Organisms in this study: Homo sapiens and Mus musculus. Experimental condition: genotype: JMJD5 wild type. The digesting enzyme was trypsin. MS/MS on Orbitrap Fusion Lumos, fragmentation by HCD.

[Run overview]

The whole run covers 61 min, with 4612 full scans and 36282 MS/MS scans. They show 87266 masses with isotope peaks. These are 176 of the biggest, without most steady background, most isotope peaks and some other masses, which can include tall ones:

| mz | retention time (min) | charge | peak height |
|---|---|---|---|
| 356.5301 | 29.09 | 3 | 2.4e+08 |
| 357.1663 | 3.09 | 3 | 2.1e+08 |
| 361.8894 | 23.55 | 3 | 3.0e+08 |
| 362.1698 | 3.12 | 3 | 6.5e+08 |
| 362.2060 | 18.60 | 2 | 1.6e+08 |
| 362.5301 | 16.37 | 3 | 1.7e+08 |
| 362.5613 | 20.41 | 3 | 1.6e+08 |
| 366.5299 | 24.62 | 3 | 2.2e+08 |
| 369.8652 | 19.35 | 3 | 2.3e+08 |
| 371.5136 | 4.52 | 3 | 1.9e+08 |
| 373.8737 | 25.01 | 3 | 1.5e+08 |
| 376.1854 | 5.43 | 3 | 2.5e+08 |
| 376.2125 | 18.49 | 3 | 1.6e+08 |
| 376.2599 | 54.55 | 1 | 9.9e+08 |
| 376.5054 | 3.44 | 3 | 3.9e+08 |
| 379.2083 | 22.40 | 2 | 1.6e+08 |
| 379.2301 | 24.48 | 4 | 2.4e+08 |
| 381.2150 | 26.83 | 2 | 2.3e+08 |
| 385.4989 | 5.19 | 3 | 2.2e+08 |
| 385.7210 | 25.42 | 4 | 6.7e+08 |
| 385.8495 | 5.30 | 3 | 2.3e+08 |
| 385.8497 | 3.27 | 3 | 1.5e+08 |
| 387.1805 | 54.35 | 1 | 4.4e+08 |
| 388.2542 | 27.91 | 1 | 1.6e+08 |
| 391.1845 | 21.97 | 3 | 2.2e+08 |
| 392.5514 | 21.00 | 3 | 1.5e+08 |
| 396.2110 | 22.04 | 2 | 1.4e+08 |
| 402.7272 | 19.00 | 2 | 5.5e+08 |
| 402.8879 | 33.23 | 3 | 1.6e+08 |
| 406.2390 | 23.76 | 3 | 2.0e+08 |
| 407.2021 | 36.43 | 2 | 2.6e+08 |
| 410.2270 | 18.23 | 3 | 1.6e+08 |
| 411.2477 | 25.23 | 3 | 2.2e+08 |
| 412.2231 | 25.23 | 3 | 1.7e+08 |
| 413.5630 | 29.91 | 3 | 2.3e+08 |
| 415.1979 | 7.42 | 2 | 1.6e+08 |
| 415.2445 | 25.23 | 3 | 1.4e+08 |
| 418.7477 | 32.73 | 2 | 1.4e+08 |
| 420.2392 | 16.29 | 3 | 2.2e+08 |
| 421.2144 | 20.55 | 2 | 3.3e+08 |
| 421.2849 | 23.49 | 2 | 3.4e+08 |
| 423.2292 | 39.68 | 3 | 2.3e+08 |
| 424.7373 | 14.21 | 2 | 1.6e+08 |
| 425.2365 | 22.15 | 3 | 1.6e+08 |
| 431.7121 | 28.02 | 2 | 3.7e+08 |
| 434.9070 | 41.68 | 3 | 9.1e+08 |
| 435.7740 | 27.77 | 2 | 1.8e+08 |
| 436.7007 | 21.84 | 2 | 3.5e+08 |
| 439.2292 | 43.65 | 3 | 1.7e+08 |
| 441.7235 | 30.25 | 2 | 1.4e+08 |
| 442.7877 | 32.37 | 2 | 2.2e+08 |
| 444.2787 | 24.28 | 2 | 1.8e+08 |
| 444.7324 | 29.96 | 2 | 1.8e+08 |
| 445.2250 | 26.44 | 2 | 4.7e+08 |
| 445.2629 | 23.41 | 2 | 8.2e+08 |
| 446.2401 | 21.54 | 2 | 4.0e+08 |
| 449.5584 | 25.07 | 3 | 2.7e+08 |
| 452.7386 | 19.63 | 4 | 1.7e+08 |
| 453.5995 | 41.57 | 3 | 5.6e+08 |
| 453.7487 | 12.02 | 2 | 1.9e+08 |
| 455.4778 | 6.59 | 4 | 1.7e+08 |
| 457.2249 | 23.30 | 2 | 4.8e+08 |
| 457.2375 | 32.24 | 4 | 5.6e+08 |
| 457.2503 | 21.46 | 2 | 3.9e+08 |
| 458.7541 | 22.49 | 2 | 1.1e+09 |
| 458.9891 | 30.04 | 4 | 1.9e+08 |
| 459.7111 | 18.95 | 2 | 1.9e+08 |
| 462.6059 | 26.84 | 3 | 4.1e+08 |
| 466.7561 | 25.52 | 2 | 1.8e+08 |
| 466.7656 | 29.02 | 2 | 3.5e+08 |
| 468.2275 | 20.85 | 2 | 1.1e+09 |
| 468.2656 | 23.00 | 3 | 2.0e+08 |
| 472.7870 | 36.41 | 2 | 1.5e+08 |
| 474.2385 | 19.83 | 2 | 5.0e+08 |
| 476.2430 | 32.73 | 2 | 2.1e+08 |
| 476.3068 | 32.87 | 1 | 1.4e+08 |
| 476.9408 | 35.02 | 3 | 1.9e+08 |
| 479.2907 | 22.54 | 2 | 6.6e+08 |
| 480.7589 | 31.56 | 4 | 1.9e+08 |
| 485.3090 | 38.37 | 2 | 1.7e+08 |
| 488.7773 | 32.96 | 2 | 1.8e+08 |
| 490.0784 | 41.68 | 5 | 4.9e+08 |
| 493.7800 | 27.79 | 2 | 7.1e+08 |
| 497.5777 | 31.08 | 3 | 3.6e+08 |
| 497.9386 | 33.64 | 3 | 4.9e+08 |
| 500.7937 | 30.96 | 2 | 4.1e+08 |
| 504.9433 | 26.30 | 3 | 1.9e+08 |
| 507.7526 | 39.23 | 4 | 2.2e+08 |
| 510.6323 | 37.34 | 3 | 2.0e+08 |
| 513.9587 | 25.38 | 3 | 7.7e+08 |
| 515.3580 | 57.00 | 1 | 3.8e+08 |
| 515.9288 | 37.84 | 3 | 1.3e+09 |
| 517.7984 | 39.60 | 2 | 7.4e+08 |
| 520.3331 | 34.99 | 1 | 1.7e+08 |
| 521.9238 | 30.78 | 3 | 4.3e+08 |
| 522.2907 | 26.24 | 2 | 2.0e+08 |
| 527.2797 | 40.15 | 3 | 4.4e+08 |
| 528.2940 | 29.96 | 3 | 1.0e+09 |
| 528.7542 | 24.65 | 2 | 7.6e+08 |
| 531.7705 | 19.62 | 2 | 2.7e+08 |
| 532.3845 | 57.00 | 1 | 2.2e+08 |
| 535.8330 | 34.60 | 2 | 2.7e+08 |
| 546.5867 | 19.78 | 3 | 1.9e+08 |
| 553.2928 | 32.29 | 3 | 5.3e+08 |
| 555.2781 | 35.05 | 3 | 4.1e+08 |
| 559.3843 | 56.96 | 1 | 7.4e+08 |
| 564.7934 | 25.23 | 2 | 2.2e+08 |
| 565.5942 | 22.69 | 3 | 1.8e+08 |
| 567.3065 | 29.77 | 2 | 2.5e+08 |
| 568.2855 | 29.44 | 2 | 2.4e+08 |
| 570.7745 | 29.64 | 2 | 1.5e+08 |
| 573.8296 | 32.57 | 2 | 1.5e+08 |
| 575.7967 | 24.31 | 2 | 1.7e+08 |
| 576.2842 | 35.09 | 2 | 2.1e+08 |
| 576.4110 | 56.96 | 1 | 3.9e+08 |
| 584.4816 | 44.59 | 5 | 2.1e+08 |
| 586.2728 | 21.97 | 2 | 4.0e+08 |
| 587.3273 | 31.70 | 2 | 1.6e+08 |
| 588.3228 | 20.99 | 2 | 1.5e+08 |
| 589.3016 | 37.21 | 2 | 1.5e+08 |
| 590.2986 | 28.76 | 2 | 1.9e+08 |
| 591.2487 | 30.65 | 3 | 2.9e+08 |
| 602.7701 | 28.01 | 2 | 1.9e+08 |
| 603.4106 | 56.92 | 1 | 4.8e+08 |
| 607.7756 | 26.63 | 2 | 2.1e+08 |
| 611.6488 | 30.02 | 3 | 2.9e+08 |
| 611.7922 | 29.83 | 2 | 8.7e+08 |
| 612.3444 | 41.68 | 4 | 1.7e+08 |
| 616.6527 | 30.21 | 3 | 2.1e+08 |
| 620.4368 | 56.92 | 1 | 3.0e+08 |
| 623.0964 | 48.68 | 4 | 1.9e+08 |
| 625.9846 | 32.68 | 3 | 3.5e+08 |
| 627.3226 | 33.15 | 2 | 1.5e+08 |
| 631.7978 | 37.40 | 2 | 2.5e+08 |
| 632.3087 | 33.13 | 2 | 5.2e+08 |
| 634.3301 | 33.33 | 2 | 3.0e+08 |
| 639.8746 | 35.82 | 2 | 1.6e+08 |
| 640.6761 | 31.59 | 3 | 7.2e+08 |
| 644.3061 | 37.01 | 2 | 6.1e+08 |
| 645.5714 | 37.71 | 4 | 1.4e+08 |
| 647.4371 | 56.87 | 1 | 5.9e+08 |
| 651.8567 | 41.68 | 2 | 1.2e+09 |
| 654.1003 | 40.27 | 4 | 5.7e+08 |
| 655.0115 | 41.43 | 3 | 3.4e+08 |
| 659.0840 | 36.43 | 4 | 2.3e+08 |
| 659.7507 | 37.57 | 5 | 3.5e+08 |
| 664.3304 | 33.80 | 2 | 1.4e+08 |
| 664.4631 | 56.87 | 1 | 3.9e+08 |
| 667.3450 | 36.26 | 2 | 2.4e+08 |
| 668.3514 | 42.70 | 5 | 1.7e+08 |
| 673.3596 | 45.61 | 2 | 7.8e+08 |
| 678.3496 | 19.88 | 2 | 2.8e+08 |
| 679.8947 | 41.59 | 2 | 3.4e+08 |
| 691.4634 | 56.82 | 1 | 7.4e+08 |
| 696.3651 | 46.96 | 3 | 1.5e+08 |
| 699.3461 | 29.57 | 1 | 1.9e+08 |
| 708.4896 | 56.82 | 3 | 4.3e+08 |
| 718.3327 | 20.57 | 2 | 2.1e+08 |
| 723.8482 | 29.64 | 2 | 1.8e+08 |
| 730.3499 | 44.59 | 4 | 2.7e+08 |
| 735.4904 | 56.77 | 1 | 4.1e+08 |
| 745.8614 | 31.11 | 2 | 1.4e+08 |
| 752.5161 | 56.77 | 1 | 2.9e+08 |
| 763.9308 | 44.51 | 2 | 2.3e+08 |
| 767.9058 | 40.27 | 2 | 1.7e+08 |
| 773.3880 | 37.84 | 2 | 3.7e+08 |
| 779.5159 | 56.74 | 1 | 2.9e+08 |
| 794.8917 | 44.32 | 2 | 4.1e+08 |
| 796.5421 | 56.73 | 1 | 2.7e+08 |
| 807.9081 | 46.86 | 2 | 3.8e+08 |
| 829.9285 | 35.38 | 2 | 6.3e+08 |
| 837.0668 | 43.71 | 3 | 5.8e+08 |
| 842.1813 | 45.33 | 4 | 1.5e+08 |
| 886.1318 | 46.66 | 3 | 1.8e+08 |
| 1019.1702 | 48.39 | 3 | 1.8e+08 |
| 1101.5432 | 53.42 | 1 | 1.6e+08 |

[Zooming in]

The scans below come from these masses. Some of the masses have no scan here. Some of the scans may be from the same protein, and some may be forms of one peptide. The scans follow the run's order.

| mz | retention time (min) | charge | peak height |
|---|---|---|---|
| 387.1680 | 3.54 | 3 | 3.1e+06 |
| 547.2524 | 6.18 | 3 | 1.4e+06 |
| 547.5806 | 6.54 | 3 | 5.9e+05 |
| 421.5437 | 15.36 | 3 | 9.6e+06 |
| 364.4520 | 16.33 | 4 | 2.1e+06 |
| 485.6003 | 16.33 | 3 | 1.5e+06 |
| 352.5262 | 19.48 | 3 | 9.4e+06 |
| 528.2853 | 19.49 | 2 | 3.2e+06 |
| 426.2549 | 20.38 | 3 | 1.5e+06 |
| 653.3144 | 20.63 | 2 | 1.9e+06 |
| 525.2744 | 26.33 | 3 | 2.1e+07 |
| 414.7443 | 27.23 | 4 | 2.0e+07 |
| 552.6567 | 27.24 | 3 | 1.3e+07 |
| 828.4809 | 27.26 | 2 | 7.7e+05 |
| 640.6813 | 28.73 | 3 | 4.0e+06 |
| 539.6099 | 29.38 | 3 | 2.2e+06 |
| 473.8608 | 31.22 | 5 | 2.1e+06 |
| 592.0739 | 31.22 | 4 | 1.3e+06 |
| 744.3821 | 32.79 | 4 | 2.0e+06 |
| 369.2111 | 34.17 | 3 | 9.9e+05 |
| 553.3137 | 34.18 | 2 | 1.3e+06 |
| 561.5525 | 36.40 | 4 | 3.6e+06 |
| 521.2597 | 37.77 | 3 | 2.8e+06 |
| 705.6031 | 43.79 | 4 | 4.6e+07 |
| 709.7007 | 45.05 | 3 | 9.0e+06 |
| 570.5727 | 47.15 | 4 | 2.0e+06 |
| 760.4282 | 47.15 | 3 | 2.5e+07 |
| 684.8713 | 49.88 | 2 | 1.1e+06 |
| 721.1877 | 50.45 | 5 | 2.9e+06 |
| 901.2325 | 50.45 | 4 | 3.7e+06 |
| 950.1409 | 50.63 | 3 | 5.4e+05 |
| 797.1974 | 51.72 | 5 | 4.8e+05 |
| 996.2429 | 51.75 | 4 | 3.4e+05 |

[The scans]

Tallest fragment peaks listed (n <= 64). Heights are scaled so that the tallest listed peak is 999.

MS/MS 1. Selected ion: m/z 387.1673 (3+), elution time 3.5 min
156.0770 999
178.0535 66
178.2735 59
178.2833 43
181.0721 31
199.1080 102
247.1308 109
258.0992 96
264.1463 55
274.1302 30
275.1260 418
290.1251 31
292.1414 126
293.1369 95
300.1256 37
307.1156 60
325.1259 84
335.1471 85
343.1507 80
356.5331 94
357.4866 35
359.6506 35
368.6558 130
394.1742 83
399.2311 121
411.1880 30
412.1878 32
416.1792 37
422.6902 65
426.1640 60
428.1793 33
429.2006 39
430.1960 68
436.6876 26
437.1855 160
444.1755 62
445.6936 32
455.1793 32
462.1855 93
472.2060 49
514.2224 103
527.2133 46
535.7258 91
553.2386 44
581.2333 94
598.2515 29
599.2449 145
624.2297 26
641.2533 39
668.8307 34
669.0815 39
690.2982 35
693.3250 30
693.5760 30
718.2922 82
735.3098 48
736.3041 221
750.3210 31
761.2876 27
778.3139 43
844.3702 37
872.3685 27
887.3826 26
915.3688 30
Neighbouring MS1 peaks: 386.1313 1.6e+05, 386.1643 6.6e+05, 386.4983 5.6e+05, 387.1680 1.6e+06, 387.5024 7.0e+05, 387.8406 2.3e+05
Fragment assignments: -
Likeliest peptide: no reliable match

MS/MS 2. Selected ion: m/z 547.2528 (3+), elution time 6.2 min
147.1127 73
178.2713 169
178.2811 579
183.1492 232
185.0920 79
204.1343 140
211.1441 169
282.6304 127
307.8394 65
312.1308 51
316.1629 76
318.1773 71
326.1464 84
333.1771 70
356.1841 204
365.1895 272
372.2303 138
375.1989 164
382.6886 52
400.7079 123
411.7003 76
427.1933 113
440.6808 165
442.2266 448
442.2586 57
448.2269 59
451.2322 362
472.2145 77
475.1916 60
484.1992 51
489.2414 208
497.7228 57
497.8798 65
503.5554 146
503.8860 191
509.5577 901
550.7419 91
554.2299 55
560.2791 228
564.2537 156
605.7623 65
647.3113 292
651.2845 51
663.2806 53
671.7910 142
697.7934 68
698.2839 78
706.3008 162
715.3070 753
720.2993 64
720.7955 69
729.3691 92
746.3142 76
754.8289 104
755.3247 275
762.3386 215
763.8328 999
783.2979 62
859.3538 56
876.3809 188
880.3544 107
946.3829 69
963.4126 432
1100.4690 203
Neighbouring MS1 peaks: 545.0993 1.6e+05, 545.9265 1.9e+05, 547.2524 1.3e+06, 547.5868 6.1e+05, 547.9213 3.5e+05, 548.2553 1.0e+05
Fragment assignments:
mz,ion
147.1127,y1
204.1343,y2
318.1773,y3
375.1989,y4
489.2414,y5
560.2791,y6
647.3113,y7
762.3386,y8
876.3809,y9
963.4126,y10
1100.4690,y11
550.7419,y11 2+
671.7910,y13 2+
715.3070,y14 2+
763.8328,y15 2+
509.5577,y15 3+
211.1441,b2
382.6886,b7 2+
472.2145,y5-NH3
859.3538,y9-NH3
946.3829,y10-NH3
605.7623,y12-H2O 2+
663.2806,y13-NH3 2+
706.3008,y14-H2O 2+
754.8289,y15-H2O 2+
755.3247,y15-NH3 2+
183.1492,a2
185.0920,PS internal
427.1933,PSNQ internal
564.2537,PSNQH internal
651.2845,PSNQHS internal
Likeliest peptide: LPSNQHSNDSANGNGK, 0.99
Protein: Trinucleotide repeat-containing gene 6A protein (TNRC6A, Q8NDV7)

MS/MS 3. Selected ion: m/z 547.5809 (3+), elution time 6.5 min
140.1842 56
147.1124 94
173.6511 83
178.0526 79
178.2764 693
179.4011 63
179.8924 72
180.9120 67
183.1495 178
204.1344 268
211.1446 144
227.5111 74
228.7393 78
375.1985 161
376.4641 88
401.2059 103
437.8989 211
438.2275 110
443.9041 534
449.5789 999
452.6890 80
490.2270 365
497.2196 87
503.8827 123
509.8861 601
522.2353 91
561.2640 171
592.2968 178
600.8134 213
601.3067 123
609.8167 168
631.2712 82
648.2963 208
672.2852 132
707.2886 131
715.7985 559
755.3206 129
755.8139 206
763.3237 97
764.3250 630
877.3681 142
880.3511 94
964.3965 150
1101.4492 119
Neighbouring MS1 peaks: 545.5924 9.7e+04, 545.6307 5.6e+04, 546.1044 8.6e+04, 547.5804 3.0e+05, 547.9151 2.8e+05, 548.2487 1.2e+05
Relative to scan 2, the neutral mass is about 0.98 Da heavier. Shared peaks include that scan's b2, y1, y2 and y4. Shifted by that mass: scan 2's y5 to 490.2270, y6 to 561.2640, y7 to 648.2963, y8 to 763.3237, y9 to 877.3681.
Fragment assignments:
mz,ion
147.1124,y1
204.1344,y2
375.1985,y4
490.2270,y5
561.2640,y6
648.2963,y7
763.3237,y8
877.3681,y9
964.3965,y10
1101.4492,y11
672.2852,y13 2+
715.7985,y14 2+
764.3250,y15 2+
509.8861,y15 3+
211.1446,b2
497.2196,b9 2+
631.2712,y7-NH3
707.2886,y14-NH3 2+
755.3206,y15-H2O 2+
755.8139,y15-NH3 2+
183.1495,a2
Likeliest peptide: LPSNQHSNDSAN(+0.98)GNGK, 0.95
Protein: Trinucleotide repeat-containing gene 6A protein (TNRC6A, Q8NDV7)

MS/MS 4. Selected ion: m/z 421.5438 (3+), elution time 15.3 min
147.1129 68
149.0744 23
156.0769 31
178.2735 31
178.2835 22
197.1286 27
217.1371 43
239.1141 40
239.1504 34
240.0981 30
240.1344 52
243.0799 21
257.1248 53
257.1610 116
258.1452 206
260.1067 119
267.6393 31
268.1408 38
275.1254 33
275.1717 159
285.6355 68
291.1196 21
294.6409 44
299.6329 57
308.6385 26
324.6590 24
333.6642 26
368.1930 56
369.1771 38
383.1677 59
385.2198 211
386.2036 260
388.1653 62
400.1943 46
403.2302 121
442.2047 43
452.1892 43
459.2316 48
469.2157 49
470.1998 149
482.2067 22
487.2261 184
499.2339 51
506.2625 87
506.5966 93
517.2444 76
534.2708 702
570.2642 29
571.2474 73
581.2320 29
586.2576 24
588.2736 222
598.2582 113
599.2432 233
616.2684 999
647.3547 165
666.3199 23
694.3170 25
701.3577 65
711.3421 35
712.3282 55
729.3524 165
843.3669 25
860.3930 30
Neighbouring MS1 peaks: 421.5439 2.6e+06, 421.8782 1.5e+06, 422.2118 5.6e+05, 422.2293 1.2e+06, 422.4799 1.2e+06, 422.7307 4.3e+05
Fragment assignments:
mz,ion
147.1129,y1
275.1717,y2
403.2302,y3
534.2708,y4
267.6393,y4 2+
647.3547,y5
400.1943,b3
487.2261,b4
616.2684,b5
308.6385,b5 2+
729.3524,b6
860.3930,b7
257.1610,y2-H2O
258.1452,y2-NH3
385.2198,y3-H2O
386.2036,y3-NH3
517.2444,y4-NH3
268.1408,b2-NH3
383.1677,b3-NH3
469.2157,b4-H2O
470.1998,b4-NH3
598.2582,b5-H2O
599.2432,b5-NH3
299.6329,b5-H2O 2+
711.3421,b6-H2O
712.3282,b6-NH3
843.3669,b7-NH3
459.2316,a4
588.2736,a5
701.3577,a6
257.1248,QQ internal
260.1067,MQ internal
388.1653,MQQ internal
Likeliest peptide: QRDSEIMQQK, 0.99
Protein: Small EDRK-rich factor 2 (SERF2, P84101) (or a close relative)

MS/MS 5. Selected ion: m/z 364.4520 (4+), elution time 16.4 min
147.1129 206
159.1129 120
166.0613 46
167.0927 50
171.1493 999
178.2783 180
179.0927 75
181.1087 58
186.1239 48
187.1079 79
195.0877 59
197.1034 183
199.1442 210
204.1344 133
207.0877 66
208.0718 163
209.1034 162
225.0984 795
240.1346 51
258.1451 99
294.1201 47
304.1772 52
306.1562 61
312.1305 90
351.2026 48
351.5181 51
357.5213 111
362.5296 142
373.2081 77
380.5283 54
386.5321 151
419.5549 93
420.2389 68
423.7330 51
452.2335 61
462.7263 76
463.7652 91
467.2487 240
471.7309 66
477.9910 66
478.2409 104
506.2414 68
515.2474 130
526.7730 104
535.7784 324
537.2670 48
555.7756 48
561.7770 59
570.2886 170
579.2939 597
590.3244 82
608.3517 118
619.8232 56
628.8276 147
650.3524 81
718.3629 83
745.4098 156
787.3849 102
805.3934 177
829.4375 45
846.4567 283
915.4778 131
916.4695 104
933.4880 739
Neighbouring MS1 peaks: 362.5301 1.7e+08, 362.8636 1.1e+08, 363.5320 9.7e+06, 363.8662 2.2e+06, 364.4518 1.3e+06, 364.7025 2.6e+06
Fragment assignments:
mz,ion
147.1129,y1
204.1344,y2
351.2026,y3
608.3517,y5
745.4098,y6
373.2081,y6 2+
846.4567,y7
423.7330,y7 2+
933.4880,y8
467.2487,y8 2+
535.7784,y9 2+
357.5213,y9 3+
579.2939,y10 2+
386.5321,y10 3+
628.8276,y11 2+
419.5549,y11 3+
199.1442,b2
186.1239,y2-H2O
187.1079,y2-NH3
915.4778,y8-H2O
916.4695,y8-NH3
526.7730,y9-H2O 2+
570.2886,y10-H2O 2+
619.8232,y11-H2O 2+
829.4375,b8-H2O
171.1493,a2
197.1034,SH-CO internal
207.0877,SH-H2O internal
225.0984,SH internal
294.1201,SHS-H2O internal
312.1305,SHS internal
Likeliest peptide: VVVSHSTHRTFGK, 0.99
Protein: Eukaryotic translation initiation factor 3 subunit M (EIF3M, Q7L2H7)

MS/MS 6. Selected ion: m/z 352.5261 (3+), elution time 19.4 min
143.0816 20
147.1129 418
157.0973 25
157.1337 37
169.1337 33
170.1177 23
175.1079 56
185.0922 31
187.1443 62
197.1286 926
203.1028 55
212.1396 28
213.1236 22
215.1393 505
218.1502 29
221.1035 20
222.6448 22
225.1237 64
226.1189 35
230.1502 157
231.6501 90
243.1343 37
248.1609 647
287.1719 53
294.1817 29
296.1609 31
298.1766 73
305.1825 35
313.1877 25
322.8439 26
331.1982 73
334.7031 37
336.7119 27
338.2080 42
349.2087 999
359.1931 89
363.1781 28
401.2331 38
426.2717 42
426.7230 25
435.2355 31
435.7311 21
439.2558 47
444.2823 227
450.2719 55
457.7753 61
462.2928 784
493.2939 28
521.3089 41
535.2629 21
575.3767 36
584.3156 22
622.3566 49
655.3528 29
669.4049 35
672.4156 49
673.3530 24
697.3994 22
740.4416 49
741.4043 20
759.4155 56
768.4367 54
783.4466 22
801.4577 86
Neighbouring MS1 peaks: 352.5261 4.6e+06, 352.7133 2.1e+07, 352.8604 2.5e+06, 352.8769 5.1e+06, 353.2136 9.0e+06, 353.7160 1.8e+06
Fragment assignments:
mz,ion
147.1129,y1
294.1817,y2
450.2719,y4
521.3089,y5
622.3566,y6
759.4155,y7
535.2629,b5
741.4043,y7-H2O
435.2355,y8-H2O 2+
435.7311,y8-NH3 2+
Likeliest peptide: APQHTAVGFK, 0.90
Protein: 26S proteasome non-ATPase regulatory subunit 3 (PSMD3, O43242)

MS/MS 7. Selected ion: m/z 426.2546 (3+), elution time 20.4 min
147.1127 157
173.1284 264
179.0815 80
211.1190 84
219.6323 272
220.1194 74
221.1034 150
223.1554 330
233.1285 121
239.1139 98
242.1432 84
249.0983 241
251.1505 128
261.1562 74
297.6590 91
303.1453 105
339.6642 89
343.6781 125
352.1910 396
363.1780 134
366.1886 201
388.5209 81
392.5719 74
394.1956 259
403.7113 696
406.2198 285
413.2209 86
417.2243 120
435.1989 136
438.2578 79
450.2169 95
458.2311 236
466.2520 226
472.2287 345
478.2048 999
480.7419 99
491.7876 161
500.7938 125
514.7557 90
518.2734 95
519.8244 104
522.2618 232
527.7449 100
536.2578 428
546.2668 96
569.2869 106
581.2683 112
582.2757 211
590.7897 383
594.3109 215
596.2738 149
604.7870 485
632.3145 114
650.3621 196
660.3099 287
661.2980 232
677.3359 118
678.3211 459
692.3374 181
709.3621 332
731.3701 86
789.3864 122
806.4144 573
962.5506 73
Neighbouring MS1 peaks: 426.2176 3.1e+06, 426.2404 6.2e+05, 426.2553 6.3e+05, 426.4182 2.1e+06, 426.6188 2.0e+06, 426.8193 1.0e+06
Fragment assignments:
mz,ion
147.1127,y1
519.8244,y10 2+
392.5719,y11 3+
239.1139,b2
962.5506,b9
221.1034,b2-H2O
211.1190,a2
Likeliest peptide: THQIRAALAPAK, 0.85 / other, 0.15
Protein: Treacle protein (TCOF1, Q13428)

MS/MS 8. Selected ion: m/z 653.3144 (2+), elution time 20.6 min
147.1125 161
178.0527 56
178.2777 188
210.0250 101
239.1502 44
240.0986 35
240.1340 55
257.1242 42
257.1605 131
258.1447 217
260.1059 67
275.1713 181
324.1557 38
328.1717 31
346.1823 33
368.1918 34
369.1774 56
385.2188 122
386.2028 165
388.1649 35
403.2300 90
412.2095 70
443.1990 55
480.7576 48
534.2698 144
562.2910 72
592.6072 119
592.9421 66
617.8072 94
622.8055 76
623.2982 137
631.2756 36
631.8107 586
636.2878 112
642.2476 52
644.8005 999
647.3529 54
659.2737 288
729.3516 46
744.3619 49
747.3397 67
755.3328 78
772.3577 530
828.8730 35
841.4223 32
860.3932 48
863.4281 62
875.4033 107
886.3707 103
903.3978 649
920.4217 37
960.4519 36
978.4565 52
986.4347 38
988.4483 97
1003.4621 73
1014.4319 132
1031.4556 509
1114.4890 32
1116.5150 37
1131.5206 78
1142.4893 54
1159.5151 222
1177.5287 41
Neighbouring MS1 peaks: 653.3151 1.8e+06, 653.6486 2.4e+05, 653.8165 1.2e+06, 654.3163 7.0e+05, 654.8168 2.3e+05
Against scan 4, this peptide measures about 43.00 Da heavier. Recurring here: that scan's y1, y2, y3, y4 and y5. Moved by the same mass: that scan's b3 to 443.1990, b5 to 659.2737, b6 to 772.3577, b7 to 903.3978.
Fragment assignments:
mz,ion
147.1125,y1
275.1713,y2
403.2300,y3
534.2698,y4
647.3529,y5
863.4281,y7
978.4565,y8
328.1717,b2
443.1990,b3
659.2737,b5
772.3577,b6
903.3978,b7
1031.4556,b8
1159.5151,b9
257.1605,y2-H2O
258.1447,y2-NH3
385.2188,y3-H2O
386.2028,y3-NH3
960.4519,y8-H2O
642.2476,b5-NH3
755.3328,b6-NH3
886.3707,b7-NH3
1014.4319,b8-NH3
1142.4893,b9-NH3
631.2756,a5
744.3619,a6
875.4033,a7
1003.4621,a8
1131.5206,a9
644.8005,precursor-NH3 2+
257.1242,QQ internal
260.1059,MQ internal
388.1649,MQQ internal
Likeliest peptide: (+43.01)-QRDSEIMQQK, 0.80 / other, 0.20
Protein: Small EDRK-rich factor 2 (SERF2, P84101) (or a close relative), if the peptide is right

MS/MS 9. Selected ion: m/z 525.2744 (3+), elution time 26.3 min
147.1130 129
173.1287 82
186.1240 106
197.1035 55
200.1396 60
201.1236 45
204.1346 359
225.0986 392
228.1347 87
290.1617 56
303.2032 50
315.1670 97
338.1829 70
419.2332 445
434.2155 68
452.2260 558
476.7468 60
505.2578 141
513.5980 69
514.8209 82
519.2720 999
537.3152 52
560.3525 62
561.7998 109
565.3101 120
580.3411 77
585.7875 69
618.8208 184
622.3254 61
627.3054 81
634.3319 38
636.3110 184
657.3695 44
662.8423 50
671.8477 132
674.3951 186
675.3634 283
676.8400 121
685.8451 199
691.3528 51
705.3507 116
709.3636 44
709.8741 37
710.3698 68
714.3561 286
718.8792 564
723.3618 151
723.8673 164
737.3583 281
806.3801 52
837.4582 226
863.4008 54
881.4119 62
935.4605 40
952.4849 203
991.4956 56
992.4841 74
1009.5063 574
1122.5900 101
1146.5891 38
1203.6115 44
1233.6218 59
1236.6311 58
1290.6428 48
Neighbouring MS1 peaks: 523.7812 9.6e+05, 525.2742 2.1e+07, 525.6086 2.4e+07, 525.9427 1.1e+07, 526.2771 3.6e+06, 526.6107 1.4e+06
Fragment assignments:
mz,ion
147.1130,y1
204.1346,y2
303.2032,y3
560.3525,y5
674.3951,y6
837.4582,y7
419.2332,y7 2+
952.4849,y8
476.7468,y8 2+
1009.5063,y9
505.2578,y9 2+
1122.5900,y10
561.7998,y10 2+
1236.6311,y11
618.8208,y11 2+
675.3634,y12 2+
718.8792,y13 2+
225.0986,b2
338.1829,b3
452.2260,b4
565.3101,b5
622.3254,b6
737.3583,b7
585.7875,b10 2+
636.3110,b11 2+
685.8451,b12 2+
714.3561,b13 2+
186.1240,y2-H2O
657.3695,y6-NH3
935.4605,y8-NH3
991.4956,y9-H2O
992.4841,y9-NH3
709.8741,y13-H2O 2+
710.3698,y13-NH3 2+
434.2155,b4-H2O
627.3054,b11-H2O 2+
676.8400,b12-H2O 2+
705.3507,b13-H2O 2+
197.1035,a2
537.3152,a5
709.3636,a7
519.2720,precursor-H2O 3+
173.1287,SL-CO internal
200.1396,LN-CO internal
201.1236,SL internal
228.1347,LN internal
315.1670,SLN internal
Likeliest peptide: HSLNIGDYNRTVGK, 0.99
Protein: Trinucleotide repeat-containing gene 6A protein (TNRC6A, Q8NDV7)

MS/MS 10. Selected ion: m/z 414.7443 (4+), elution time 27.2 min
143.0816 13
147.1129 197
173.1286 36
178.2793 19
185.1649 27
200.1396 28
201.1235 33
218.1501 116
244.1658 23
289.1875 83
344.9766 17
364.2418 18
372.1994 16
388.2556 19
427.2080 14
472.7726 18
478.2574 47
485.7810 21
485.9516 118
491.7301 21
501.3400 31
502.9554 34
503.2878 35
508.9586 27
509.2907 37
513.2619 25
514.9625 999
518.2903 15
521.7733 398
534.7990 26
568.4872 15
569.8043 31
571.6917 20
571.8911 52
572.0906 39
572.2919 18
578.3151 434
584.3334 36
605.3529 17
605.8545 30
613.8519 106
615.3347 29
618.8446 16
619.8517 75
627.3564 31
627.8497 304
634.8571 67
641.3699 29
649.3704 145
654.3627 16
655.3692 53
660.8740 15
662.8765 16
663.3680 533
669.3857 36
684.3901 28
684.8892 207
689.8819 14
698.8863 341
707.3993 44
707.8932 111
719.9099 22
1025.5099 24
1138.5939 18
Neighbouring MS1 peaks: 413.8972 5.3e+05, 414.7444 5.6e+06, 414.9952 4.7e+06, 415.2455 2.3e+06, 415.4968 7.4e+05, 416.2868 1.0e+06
Fragment assignments:
mz,ion
147.1129,y1
218.1501,y2
289.1875,y3
388.2556,y4
501.3400,y5
485.9516,y13 3+
514.9625,y14 3+
201.1235,b2
578.3151,b10 2+
634.8571,b11 2+
684.3901,b12 2+
719.9099,b13 2+
200.1396,y2-H2O
605.3529,y11-NH3 2+
669.3857,y12-NH3 2+
1138.5939,b10-NH3
569.8043,b10-NH3 2+
173.1286,a2
143.0816,AA internal
Likeliest peptide: ISTQNRRALDLVAAK, 0.90 / ISTQNRRADLLVAAK, 0.05
Two adjacent residues could be the other way round.
Protein: 26S proteasome non-ATPase regulatory subunit 3 (PSMD3, O43242)

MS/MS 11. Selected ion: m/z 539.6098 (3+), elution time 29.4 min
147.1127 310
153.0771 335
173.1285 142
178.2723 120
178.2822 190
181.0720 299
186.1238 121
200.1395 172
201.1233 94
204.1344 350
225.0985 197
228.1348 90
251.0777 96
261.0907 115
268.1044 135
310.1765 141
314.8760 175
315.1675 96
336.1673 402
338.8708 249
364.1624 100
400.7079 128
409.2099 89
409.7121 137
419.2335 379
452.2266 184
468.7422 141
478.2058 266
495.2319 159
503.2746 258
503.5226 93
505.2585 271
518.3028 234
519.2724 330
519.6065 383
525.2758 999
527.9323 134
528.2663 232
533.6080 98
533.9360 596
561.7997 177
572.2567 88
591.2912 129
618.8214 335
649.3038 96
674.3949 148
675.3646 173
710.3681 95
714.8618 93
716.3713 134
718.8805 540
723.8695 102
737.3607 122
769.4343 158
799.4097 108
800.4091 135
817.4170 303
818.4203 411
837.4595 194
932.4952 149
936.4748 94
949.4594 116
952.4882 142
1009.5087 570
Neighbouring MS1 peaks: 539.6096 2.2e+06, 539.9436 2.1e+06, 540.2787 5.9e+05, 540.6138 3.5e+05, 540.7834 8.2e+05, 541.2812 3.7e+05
Relative to scan 9, the neutral mass is about 43.01 Da heavier. The peaks in common include that scan's y7 2+, y8, y9, y9 2+, y10 2+, y11 2+, y12 2+ and y13 2+. Moved by the same mass: that scan's b2 to 268.1044, b4 to 495.2319.
Fragment assignments:
mz,ion
147.1127,y1
204.1344,y2
674.3949,y6
837.4595,y7
419.2335,y7 2+
952.4882,y8
1009.5087,y9
505.2585,y9 2+
561.7997,y10 2+
618.8214,y11 2+
675.3646,y12 2+
718.8805,y13 2+
181.0720,b1
268.1044,b2
495.2319,b4
186.1238,y2-H2O
710.3681,y13-NH3 2+
478.2058,b4-NH3
591.2912,b5-NH3
649.3038,b11-NH3 2+
153.0771,a1
533.6080,precursor-H2O 3+
533.9360,precursor-NH3 3+
173.1285,SL-CO internal
200.1395,LN-CO internal
201.1233,SL internal
228.1348,LN internal
315.1675,SLN internal
Likeliest peptide: (+43.01)-HSLNIGDYNRTVGK, 0.90
Protein: Trinucleotide repeat-containing gene 6A protein (TNRC6A, Q8NDV7)

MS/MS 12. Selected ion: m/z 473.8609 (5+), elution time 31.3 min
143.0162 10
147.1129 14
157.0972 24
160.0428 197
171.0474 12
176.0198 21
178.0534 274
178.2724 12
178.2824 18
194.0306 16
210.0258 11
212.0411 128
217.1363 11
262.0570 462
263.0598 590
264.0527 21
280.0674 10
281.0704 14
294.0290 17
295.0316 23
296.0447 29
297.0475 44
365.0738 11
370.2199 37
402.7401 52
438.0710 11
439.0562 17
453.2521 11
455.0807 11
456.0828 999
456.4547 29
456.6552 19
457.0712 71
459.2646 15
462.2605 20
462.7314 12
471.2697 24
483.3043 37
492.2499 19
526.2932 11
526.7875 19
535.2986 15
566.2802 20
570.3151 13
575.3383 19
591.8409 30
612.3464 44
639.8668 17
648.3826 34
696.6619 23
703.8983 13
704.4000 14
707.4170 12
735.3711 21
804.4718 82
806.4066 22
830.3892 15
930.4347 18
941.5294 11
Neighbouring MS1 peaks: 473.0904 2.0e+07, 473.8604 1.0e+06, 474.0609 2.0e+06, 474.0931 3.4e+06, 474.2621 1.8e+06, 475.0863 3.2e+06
Fragment assignments:
mz,ion
147.1129,y1
707.4170,y6
804.4718,y7
402.7401,y7 2+
941.5294,y8
471.2697,y8 2+
535.2986,y9 2+
591.8409,y10 2+
648.3826,y11 2+
456.4547,y20 5+
462.2605,y8-H2O 2+
526.2932,y9-H2O 2+
526.7875,y9-NH3 2+
639.8668,y11-NH3 2+
703.8983,y12-NH3 2+
462.7314,b9-H2O 2+
157.0972,a2
456.6552,y20 5+ M+1
704.4000,y12-NH3 2+ M+1
Likeliest peptide: SPEQRATATQLLQHPFVRSAK, 0.90
Protein: Serine/threonine-protein kinase 4 (STK4, Q13043)

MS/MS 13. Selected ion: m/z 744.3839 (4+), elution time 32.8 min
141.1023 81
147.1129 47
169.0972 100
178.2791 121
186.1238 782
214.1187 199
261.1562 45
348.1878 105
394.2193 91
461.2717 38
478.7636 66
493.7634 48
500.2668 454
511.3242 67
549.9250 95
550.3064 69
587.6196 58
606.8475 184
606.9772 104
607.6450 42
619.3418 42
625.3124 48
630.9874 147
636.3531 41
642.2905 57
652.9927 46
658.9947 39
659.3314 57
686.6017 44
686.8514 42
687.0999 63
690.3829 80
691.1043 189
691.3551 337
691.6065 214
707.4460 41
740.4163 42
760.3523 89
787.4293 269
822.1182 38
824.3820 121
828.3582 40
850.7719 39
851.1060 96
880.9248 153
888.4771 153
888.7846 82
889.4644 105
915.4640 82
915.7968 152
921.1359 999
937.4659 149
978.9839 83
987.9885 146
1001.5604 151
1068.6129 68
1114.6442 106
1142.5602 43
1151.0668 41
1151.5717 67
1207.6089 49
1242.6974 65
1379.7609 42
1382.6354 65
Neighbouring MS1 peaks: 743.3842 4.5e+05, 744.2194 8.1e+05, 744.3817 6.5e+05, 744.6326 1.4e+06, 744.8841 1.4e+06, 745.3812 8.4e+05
Fragment assignments:
mz,ion
147.1129,y1
261.1562,y2
348.1878,y3
461.2717,y4
619.3418,y6
690.3829,y7
787.4293,y8
394.2193,y8 2+
888.4771,y9
1001.5604,y10
1114.6442,y11
1242.6974,y12
1379.7609,y13
850.7719,y24 3+
888.7846,y25 3+
921.1359,y26 3+
691.1043,y26 4+
214.1187,b2
186.1238,a2
141.1023,PA-CO internal
169.0972,PA internal
691.3551,y26 4+ M+1
691.6065,y26 4+ M+2
851.1060,y24 3+ M+1
Likeliest peptide: NVPNGNSRSDQQAQVHQLLTPASAISNK, 0.99
Protein: Trinucleotide repeat-containing gene 6A protein (TNRC6A, Q8NDV7)

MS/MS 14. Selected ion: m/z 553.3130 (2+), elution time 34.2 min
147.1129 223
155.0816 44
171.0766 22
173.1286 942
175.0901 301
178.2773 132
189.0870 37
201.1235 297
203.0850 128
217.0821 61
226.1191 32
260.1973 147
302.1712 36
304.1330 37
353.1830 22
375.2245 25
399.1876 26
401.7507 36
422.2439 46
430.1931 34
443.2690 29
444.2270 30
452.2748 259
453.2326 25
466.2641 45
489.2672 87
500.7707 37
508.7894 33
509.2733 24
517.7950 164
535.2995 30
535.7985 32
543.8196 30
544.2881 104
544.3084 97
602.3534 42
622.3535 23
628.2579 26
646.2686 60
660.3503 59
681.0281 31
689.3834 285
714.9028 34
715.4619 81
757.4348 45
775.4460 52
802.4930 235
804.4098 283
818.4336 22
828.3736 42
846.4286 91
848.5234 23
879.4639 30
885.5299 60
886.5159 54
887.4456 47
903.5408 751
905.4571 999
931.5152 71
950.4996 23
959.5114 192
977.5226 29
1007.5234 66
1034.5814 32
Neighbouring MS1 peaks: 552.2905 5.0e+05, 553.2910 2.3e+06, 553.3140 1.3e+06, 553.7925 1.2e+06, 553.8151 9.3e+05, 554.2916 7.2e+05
Fragment assignments:
mz,ion
147.1129,y1
260.1973,y2
715.4619,y5
802.4930,y6
401.7507,y6 2+
903.5408,y7
452.2748,y7 2+
1034.5814,y8
517.7950,y8 2+
203.0850,b2
304.1330,b3
660.3503,b6
846.4286,b7
959.5114,b8
885.5299,y7-H2O
886.5159,y7-NH3
443.2690,y7-H2O 2+
508.7894,y8-H2O 2+
175.0901,a2
818.4336,a7
931.5152,a8
544.3084,precursor-H2O 2+
171.0766,TS-H2O internal
189.0870,TS internal
Likeliest peptide: AMTSLRWLK, 0.99
Protein: Protein flightless-1 homolog (FLII, Q13045)
Apparently also in the isolation window: SLTDSLNDIK, charge 2, m/z 553.29; its peaks: b2 201.1235, b3 302.1712, y3 375.2245, y4 489.2672, y5 602.3534, y6 689.3834, y7 804.4098, y8 905.4571

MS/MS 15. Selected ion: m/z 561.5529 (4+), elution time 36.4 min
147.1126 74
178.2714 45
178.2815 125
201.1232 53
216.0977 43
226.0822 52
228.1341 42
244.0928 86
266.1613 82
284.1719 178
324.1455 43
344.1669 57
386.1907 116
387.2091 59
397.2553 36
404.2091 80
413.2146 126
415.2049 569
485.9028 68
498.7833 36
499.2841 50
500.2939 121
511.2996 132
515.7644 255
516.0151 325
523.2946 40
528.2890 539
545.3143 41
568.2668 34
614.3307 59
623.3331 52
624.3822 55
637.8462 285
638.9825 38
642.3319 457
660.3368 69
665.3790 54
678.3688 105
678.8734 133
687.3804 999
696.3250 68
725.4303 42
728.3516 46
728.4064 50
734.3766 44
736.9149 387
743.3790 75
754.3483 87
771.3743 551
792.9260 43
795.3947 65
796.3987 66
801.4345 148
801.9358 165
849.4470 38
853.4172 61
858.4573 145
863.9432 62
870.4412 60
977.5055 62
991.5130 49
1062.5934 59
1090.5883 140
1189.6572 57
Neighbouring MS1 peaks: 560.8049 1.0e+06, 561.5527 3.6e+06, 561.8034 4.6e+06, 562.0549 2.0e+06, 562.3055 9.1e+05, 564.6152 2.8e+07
Fragment assignments:
mz,ion
147.1126,y1
284.1719,y2
397.2553,y3
511.2996,y4
624.3822,y5
725.4303,y6
637.8462,y10 2+
687.3804,y11 2+
736.9149,y12 2+
801.4345,y13 2+
858.4573,y14 2+
344.1669,b3
415.2049,b4
528.2890,b5
642.3319,b6
771.3743,b7
386.1907,b7 2+
870.4412,b8
266.1613,y2-H2O
678.3688,y11-H2O 2+
678.8734,y11-NH3 2+
728.4064,y12-NH3 2+
792.9260,y13-NH3 2+
849.4470,y14-H2O 2+
754.3483,b7-NH3
853.4172,b8-NH3
387.2091,a4
500.2939,a5
743.3790,a7
201.1232,VT internal
216.0977,NE-CO internal
226.0822,NE-H2O internal
228.1341,IN internal
244.0928,NE internal
801.9358,y13 2+ M+1
Likeliest peptide: (+43.01)-GRSAINEVVTREYTINIHK, 0.85 / other, 0.15
Protein: Large ribosomal subunit protein eL31 (RPL31, P62899)

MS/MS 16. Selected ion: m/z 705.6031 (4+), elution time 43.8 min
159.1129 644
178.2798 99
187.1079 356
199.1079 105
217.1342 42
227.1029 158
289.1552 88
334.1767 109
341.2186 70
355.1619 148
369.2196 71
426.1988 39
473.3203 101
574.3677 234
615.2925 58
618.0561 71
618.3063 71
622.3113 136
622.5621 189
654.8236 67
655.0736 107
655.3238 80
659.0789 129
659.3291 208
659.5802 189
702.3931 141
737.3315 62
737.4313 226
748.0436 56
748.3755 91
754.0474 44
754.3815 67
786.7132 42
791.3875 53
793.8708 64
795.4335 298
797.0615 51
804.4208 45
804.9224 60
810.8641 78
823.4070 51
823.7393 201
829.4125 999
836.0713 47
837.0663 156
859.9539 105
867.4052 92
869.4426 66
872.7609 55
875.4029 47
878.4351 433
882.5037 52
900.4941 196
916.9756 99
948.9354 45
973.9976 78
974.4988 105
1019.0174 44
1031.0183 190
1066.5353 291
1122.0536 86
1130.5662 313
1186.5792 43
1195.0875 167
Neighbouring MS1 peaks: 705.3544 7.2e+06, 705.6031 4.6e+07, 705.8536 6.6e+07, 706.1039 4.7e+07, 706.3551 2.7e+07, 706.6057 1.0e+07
Fragment assignments:
mz,ion
473.3203,y4
574.3677,y5
737.4313,y6
369.2196,y6 2+
900.4941,y7
702.3931,y11 2+
795.4335,y12 2+
859.9539,y13 2+
916.9756,y14 2+
973.9976,y15 2+
1031.0183,y16 2+
1066.5353,y17 2+
1130.5662,y18 2+
754.0474,y18 3+
1195.0875,y19 2+
797.0615,y19 3+
829.4125,y20 3+
622.3113,y20 4+
878.4351,y21 3+
659.0789,y21 4+
187.1079,b2
334.1767,b3
1122.0536,y18-NH3 2+
1186.5792,y19-NH3 2+
159.1129,a2
199.1079,PE-CO internal
227.1029,PE internal
355.1619,PEQ internal
426.1988,PEQA internal
622.5621,y20 4+ M+1
659.3291,y21 4+ M+1
659.5802,y21 4+ M+2
754.3815,y18 3+ M+1
974.4988,y15 2+ M+1
Likeliest peptide: SVFPEQANNNEWARYLYYTGRIK, 0.99
Protein: 26S proteasome non-ATPase regulatory subunit 3 (PSMD3, O43242)

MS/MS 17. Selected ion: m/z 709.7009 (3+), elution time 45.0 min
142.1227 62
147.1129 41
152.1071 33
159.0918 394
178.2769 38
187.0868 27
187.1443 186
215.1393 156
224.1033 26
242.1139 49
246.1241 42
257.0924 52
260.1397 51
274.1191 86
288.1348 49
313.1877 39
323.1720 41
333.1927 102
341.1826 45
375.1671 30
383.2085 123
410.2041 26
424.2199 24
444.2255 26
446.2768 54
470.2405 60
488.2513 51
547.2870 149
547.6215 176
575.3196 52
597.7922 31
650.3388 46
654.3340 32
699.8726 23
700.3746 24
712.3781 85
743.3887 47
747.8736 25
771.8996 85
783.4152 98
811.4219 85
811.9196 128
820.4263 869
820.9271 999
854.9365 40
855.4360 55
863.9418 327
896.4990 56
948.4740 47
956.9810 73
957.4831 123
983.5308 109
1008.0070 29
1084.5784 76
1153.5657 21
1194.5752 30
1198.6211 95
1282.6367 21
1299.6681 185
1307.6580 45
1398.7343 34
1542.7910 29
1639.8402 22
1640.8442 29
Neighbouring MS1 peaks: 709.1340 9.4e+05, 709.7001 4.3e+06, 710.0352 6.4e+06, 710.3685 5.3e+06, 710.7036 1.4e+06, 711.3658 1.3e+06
Fragment assignments:
mz,ion
147.1129,y1
333.1927,y2
446.2768,y3
575.3196,y4
712.3781,y5
783.4152,y6
896.4990,y7
983.5308,y8
1084.5784,y9
1198.6211,y10
1299.6681,y11
650.3388,y11 2+
1398.7343,y12
699.8726,y12 2+
743.3887,y13 2+
1542.7910,y14
771.8996,y14 2+
1639.8402,y15
820.4263,y15 2+
863.9418,y16 2+
956.9810,y17 2+
215.1393,b2
488.2513,b4
1282.6367,y11-NH3
811.4219,y15-H2O 2+
811.9196,y15-NH3 2+
854.9365,y16-H2O 2+
855.4360,y16-NH3 2+
948.4740,y17-NH3 2+
383.2085,b3-H2O
470.2405,b4-H2O
187.1443,a2
224.1033,SPG-H2O internal
242.1139,SPG internal
246.1241,WS-CO internal
260.1397,TW-CO internal
274.1191,WS internal
288.1348,TW internal
341.1826,PGSV internal
375.1671,TWS internal
159.0918,Imm-W
700.3746,y12 2+ M+1
820.9271,y15 2+ M+1
957.4831,y17 2+ M+1
1640.8442,y15 M+1
Likeliest peptide: LTWSPGSVTNTSLAHELWK, 0.99
Protein: Trinucleotide repeat-containing gene 6A protein (TNRC6A, Q8NDV7)

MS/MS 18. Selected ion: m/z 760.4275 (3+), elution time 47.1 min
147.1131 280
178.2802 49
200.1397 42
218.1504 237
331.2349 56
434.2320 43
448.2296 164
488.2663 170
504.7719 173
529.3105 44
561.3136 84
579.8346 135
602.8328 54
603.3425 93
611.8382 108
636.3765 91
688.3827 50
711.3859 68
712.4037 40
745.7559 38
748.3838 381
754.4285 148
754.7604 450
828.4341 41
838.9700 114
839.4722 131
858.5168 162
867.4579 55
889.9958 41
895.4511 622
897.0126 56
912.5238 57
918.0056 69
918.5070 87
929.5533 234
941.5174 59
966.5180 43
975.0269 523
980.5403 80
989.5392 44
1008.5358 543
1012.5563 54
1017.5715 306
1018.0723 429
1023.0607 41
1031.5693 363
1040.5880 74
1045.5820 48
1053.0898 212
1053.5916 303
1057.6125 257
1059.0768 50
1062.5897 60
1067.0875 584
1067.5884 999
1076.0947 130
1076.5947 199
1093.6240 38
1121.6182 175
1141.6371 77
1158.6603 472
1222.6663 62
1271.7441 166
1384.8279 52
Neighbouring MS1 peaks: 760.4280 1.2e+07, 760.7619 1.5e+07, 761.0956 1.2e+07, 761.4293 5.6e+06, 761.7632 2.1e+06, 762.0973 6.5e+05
Fragment assignments:
mz,ion
147.1131,y1
218.1504,y2
331.2349,y3
603.3425,y6
858.5168,y8
929.5533,y9
1057.6125,y10
529.3105,y10 2+
1158.6603,y11
579.8346,y11 2+
1271.7441,y12
636.3765,y12 2+
1384.8279,y13
488.2663,b4
748.3838,b6
895.4511,b7
448.2296,b7 2+
1008.5358,b8
504.7719,b8 2+
1121.6182,b9
561.3136,b9 2+
1222.6663,b10
611.8382,b10 2+
711.3859,b12 2+
838.9700,b14 2+
918.0056,b16 2+
975.0269,b17 2+
1031.5693,b18 2+
1067.0875,b19 2+
200.1397,y2-H2O
912.5238,y9-NH3
1040.5880,y10-NH3
1141.6371,y11-NH3
839.4722,y15-NH3 2+
1053.0898,y19-H2O 2+
602.8328,b10-H2O 2+
966.5180,b17-NH3 2+
1023.0607,b18-NH3 2+
867.4579,a7
980.5403,a8
1093.6240,a9
754.4285,precursor-H2O 3+
754.7604,precursor-NH3 3+
918.5070,b16 2+ M+1
1053.5916,y19-H2O 2+ M+1
1067.5884,b19 2+ M+1
Likeliest peptide: RSLMPYFLLTQAVRTGNLAK, 0.99
Protein: 26S proteasome non-ATPase regulatory subunit 3 (PSMD3, O43242)

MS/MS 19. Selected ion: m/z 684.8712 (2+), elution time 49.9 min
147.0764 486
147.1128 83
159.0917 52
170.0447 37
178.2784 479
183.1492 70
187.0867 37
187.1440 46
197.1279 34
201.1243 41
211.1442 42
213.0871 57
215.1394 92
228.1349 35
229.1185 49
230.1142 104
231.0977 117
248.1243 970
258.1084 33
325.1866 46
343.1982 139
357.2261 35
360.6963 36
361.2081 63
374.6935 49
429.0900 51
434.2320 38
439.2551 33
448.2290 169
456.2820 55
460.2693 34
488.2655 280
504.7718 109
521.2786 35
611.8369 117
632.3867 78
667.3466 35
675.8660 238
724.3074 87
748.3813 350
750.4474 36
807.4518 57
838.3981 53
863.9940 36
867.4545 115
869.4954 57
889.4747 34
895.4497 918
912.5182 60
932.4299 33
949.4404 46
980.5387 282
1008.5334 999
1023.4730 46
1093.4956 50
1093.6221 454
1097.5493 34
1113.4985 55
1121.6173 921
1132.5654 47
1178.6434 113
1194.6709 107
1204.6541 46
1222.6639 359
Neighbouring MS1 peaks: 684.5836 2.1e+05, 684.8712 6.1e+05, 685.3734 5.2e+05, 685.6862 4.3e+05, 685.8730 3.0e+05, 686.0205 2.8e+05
Against scan 18, this peptide measures about 910.53 Da lighter. Shared peaks include scan 18's b6, b7, b7 2+, b8, b8 2+, b9, b10 and b10 2+. Moved by the same mass: that scan's y10 to 147.0764 (y1 here), y11 to 248.1243 (y2 here), y12 to 361.2081 (y3 here).
Fragment assignments:
mz,ion
147.0764,y1
248.1243,y2
361.2081,y3
357.2261,b3
488.2655,b4
748.3813,b6
374.6935,b6 2+
895.4497,b7
448.2290,b7 2+
1008.5334,b8
504.7718,b8 2+
1121.6173,b9
1222.6639,b10
611.8369,b10 2+
230.1142,y2-H2O
231.0977,y2-NH3
343.1982,y3-H2O
456.2820,y4-H2O
1204.6541,b10-H2O
460.2693,a4
867.4545,a7
980.5387,a8
1093.6221,a9
1194.6709,a10
675.8660,precursor-H2O 2+
187.1440,LT-CO internal
197.1279,LT-H2O internal
201.1243,SL internal
215.1394,LT internal
521.2786,PYFL internal
Likeliest peptide: RSLMPYFLLTQ, 0.99
Protein: 26S proteasome non-ATPase regulatory subunit 3 (PSMD3, O43242)

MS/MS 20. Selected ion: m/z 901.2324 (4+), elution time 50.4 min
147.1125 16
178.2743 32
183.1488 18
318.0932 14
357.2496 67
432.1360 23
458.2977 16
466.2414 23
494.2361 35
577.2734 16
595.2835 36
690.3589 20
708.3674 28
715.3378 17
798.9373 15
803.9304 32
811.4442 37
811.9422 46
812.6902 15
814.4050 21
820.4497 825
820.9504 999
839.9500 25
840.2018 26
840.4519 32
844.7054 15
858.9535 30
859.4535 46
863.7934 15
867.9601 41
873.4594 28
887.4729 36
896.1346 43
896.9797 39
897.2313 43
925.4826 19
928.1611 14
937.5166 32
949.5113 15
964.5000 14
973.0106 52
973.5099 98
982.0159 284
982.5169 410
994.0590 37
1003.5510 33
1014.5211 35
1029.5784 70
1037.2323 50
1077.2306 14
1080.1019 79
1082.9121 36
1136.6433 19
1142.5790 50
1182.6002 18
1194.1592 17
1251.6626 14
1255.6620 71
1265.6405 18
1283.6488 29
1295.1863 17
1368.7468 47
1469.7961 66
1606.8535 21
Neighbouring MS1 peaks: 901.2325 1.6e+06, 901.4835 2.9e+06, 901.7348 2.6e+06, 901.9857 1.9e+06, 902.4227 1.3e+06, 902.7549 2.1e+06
Fragment assignments:
mz,ion
147.1125,y1
357.2496,y3
458.2977,y4
973.5099,y9
820.4497,y15 2+
494.2361,b4
595.2835,b5
708.3674,b6
949.5113,b8
867.9601,b15 2+
982.0159,b17 2+
811.4442,y7-H2O
811.9422,y15-NH3 2+
577.2734,b5-H2O
690.3589,b6-H2O
858.9535,b15-H2O 2+
859.4535,b15-NH3 2+
973.0106,b17-H2O 2+
466.2414,a4
896.9797,precursor-NH3 4+
820.9504,y15 2+ M+1
897.2313,precursor-NH3 4+ M+1
982.5169,b17 2+ M+1
Likeliest peptide: IDQHTLLQSIVNRTDLDPRVLSNSGWGQTPIK, 0.90
Protein: Trinucleotide repeat-containing gene 6A protein (TNRC6A, Q8NDV7)

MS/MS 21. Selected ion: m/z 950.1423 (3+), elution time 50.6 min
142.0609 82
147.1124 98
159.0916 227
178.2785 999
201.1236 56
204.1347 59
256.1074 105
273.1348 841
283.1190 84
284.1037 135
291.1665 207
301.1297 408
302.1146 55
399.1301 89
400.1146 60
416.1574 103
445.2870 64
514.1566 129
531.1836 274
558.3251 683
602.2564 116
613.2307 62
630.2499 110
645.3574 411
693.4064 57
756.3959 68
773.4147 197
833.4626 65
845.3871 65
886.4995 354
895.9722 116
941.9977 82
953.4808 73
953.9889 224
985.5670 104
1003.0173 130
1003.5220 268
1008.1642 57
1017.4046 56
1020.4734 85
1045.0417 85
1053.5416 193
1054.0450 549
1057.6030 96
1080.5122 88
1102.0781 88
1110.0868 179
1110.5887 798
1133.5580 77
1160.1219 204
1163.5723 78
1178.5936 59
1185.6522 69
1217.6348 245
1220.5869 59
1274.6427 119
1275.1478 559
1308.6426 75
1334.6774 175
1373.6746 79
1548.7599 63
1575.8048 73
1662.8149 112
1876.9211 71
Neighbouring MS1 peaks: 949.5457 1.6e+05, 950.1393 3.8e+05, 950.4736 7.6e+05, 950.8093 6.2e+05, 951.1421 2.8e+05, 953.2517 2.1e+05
Fragment assignments:
mz,ion
147.1124,y1
204.1347,y2
291.1665,y3
558.3251,y6
645.3574,y7
773.4147,y8
886.4995,y9
985.5670,y10
1185.6522,y12
895.9722,y17 2+
953.4808,y18 2+
1003.0173,y19 2+
1053.5416,y20 2+
1110.0868,y21 2+
1274.6427,y24 2+
301.1297,b2
416.1574,b3
531.1836,b4
630.2499,b5
756.3959,y8-NH3
1045.0417,y20-NH3 2+
283.1190,b2-H2O
284.1037,b2-NH3
399.1301,b3-NH3
514.1566,b4-NH3
613.2307,b5-NH3
273.1348,a2
602.2564,a5
201.1236,TV internal
302.1146,WD internal
159.0916,Imm-W
1003.5220,y19 2+ M+1
Likeliest peptide: NWDDVLTVDYTRNAEAVLQSPGLSGK, 0.99
Protein: Protein flightless-1 homolog (FLII, Q13045)

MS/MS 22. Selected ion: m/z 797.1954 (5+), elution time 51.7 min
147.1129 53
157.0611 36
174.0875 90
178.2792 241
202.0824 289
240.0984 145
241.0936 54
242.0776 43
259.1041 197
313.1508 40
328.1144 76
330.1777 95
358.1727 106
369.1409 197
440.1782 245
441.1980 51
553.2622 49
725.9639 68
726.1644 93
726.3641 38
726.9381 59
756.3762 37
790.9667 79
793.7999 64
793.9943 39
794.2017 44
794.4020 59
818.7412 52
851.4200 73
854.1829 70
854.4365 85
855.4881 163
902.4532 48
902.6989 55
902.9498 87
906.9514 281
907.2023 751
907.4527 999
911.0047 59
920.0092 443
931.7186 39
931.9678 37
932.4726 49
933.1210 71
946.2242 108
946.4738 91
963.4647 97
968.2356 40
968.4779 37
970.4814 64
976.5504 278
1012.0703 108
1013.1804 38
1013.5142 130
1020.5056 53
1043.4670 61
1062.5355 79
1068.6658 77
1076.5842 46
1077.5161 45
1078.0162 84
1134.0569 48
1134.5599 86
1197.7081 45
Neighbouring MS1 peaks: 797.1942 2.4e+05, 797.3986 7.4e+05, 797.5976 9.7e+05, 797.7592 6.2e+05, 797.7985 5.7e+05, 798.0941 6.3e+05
Fragment assignments:
mz,ion
147.1129,y1
794.4020,y13 2+
851.4200,y14 2+
963.4647,y16 2+
1077.5161,y18 2+
1134.0569,y19 2+
756.3762,y19 3+
970.4814,y25 3+
1013.1804,y26 3+
202.0824,b2
259.1041,b3
358.1727,b4
241.0936,b3-H2O
242.0776,b3-NH3
1020.5056,b19-NH3 2+
174.0875,a2
330.1777,a4
1013.5142,y26 3+ M+1
1078.0162,y18 2+ M+1
1134.5599,y19 2+ M+1
Likeliest peptide: NSGVPDDIFKLDDLSVLDLSHNQLTEC(+57.02)PRELENAK, 0.90
Protein: Protein flightless-1 homolog (FLII, Q13045)

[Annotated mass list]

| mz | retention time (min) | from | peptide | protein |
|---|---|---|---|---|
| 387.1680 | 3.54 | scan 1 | unlabelled | - |
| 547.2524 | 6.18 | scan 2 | LPSNQHSNDSANGNGK | TNRC6A |
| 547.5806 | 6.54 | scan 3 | LPSNQHSNDSAN(+0.98)GNGK | TNRC6A |
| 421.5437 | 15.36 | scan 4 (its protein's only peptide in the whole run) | QRDSEIMQQK | SERF2 (or a close relative) (rests on one peptide) |
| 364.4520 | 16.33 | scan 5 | VVVSHSTHRTFGK | EIF3M |
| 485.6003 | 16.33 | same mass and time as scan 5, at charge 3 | VVVSHSTHRTFGK | EIF3M |
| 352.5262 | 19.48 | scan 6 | APQHTAVGFK | PSMD3 |
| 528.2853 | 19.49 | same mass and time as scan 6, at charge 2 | APQHTAVGFK | PSMD3 |
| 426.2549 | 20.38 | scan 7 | THQIRAALAPAK | TCOF1 |
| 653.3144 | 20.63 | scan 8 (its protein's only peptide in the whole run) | (+43.01)-QRDSEIMQQK (uncertain) | SERF2 (or a close relative), if the peptide is right (rests on one peptide) |
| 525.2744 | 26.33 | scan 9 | HSLNIGDYNRTVGK | TNRC6A |
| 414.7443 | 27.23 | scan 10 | ISTQNRRALDLVAAK | PSMD3 |
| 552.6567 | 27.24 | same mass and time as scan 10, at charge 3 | ISTQNRRALDLVAAK | PSMD3 |
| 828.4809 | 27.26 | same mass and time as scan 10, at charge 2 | ISTQNRRALDLVAAK | PSMD3 |
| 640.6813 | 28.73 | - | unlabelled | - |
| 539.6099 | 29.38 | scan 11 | (+43.01)-HSLNIGDYNRTVGK | TNRC6A |
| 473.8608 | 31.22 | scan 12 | SPEQRATATQLLQHPFVRSAK | STK4 |
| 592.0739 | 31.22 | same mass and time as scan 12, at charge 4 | SPEQRATATQLLQHPFVRSAK | STK4 |
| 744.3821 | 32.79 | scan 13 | NVPNGNSRSDQQAQVHQLLTPASAISNK | TNRC6A |
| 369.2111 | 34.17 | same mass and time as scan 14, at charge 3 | AMTSLRWLK | FLII |
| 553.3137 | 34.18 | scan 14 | AMTSLRWLK | FLII |
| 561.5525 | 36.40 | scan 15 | (+43.01)-GRSAINEVVTREYTINIHK | RPL31 |
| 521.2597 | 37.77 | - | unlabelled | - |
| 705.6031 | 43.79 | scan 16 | SVFPEQANNNEWARYLYYTGRIK | PSMD3 |
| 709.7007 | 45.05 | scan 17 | LTWSPGSVTNTSLAHELWK | TNRC6A |
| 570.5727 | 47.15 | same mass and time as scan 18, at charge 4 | RSLMPYFLLTQAVRTGNLAK | PSMD3 |
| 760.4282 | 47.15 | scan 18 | RSLMPYFLLTQAVRTGNLAK | PSMD3 |
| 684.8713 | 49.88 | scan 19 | RSLMPYFLLTQ | PSMD3 |
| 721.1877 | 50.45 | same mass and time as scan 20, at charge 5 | IDQHTLLQSIVNRTDLDPRVLSNSGWGQTPIK | TNRC6A |
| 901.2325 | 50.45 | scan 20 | IDQHTLLQSIVNRTDLDPRVLSNSGWGQTPIK | TNRC6A |
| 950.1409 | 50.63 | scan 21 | NWDDVLTVDYTRNAEAVLQSPGLSGK | FLII |
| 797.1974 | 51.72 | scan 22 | NSGVPDDIFKLDDLSVLDLSHNQLTEC(+57.02)PRELENAK | FLII |
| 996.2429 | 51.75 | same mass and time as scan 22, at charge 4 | NSGVPDDIFKLDDLSVLDLSHNQLTEC(+57.02)PRELENAK | FLII |

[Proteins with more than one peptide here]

- Scans 2, 3, 9, 11, 13, 17 and 20: 5 peptides of Trinucleotide repeat-containing gene 6A protein (TNRC6A, Q8NDV7). These scans cover residues 620-635, 698-729, 1025-1052, 1244-1257 and 1701-1719 of its 1962 residues.
- Scans 6, 10, 16, 18 and 19: 5 peptides of 26S proteasome non-ATPase regulatory subunit 3 (PSMD3, O43242). These scans cover residues 195-209, 274-296, 316-325 and 355-374 of its 534 residues.
- Scans 14, 21 and 22: 3 peptides of Protein flightless-1 homolog (FLII, Q13045). These scans cover residues 31-39, 93-127 and 837-862 of its 1269 residues.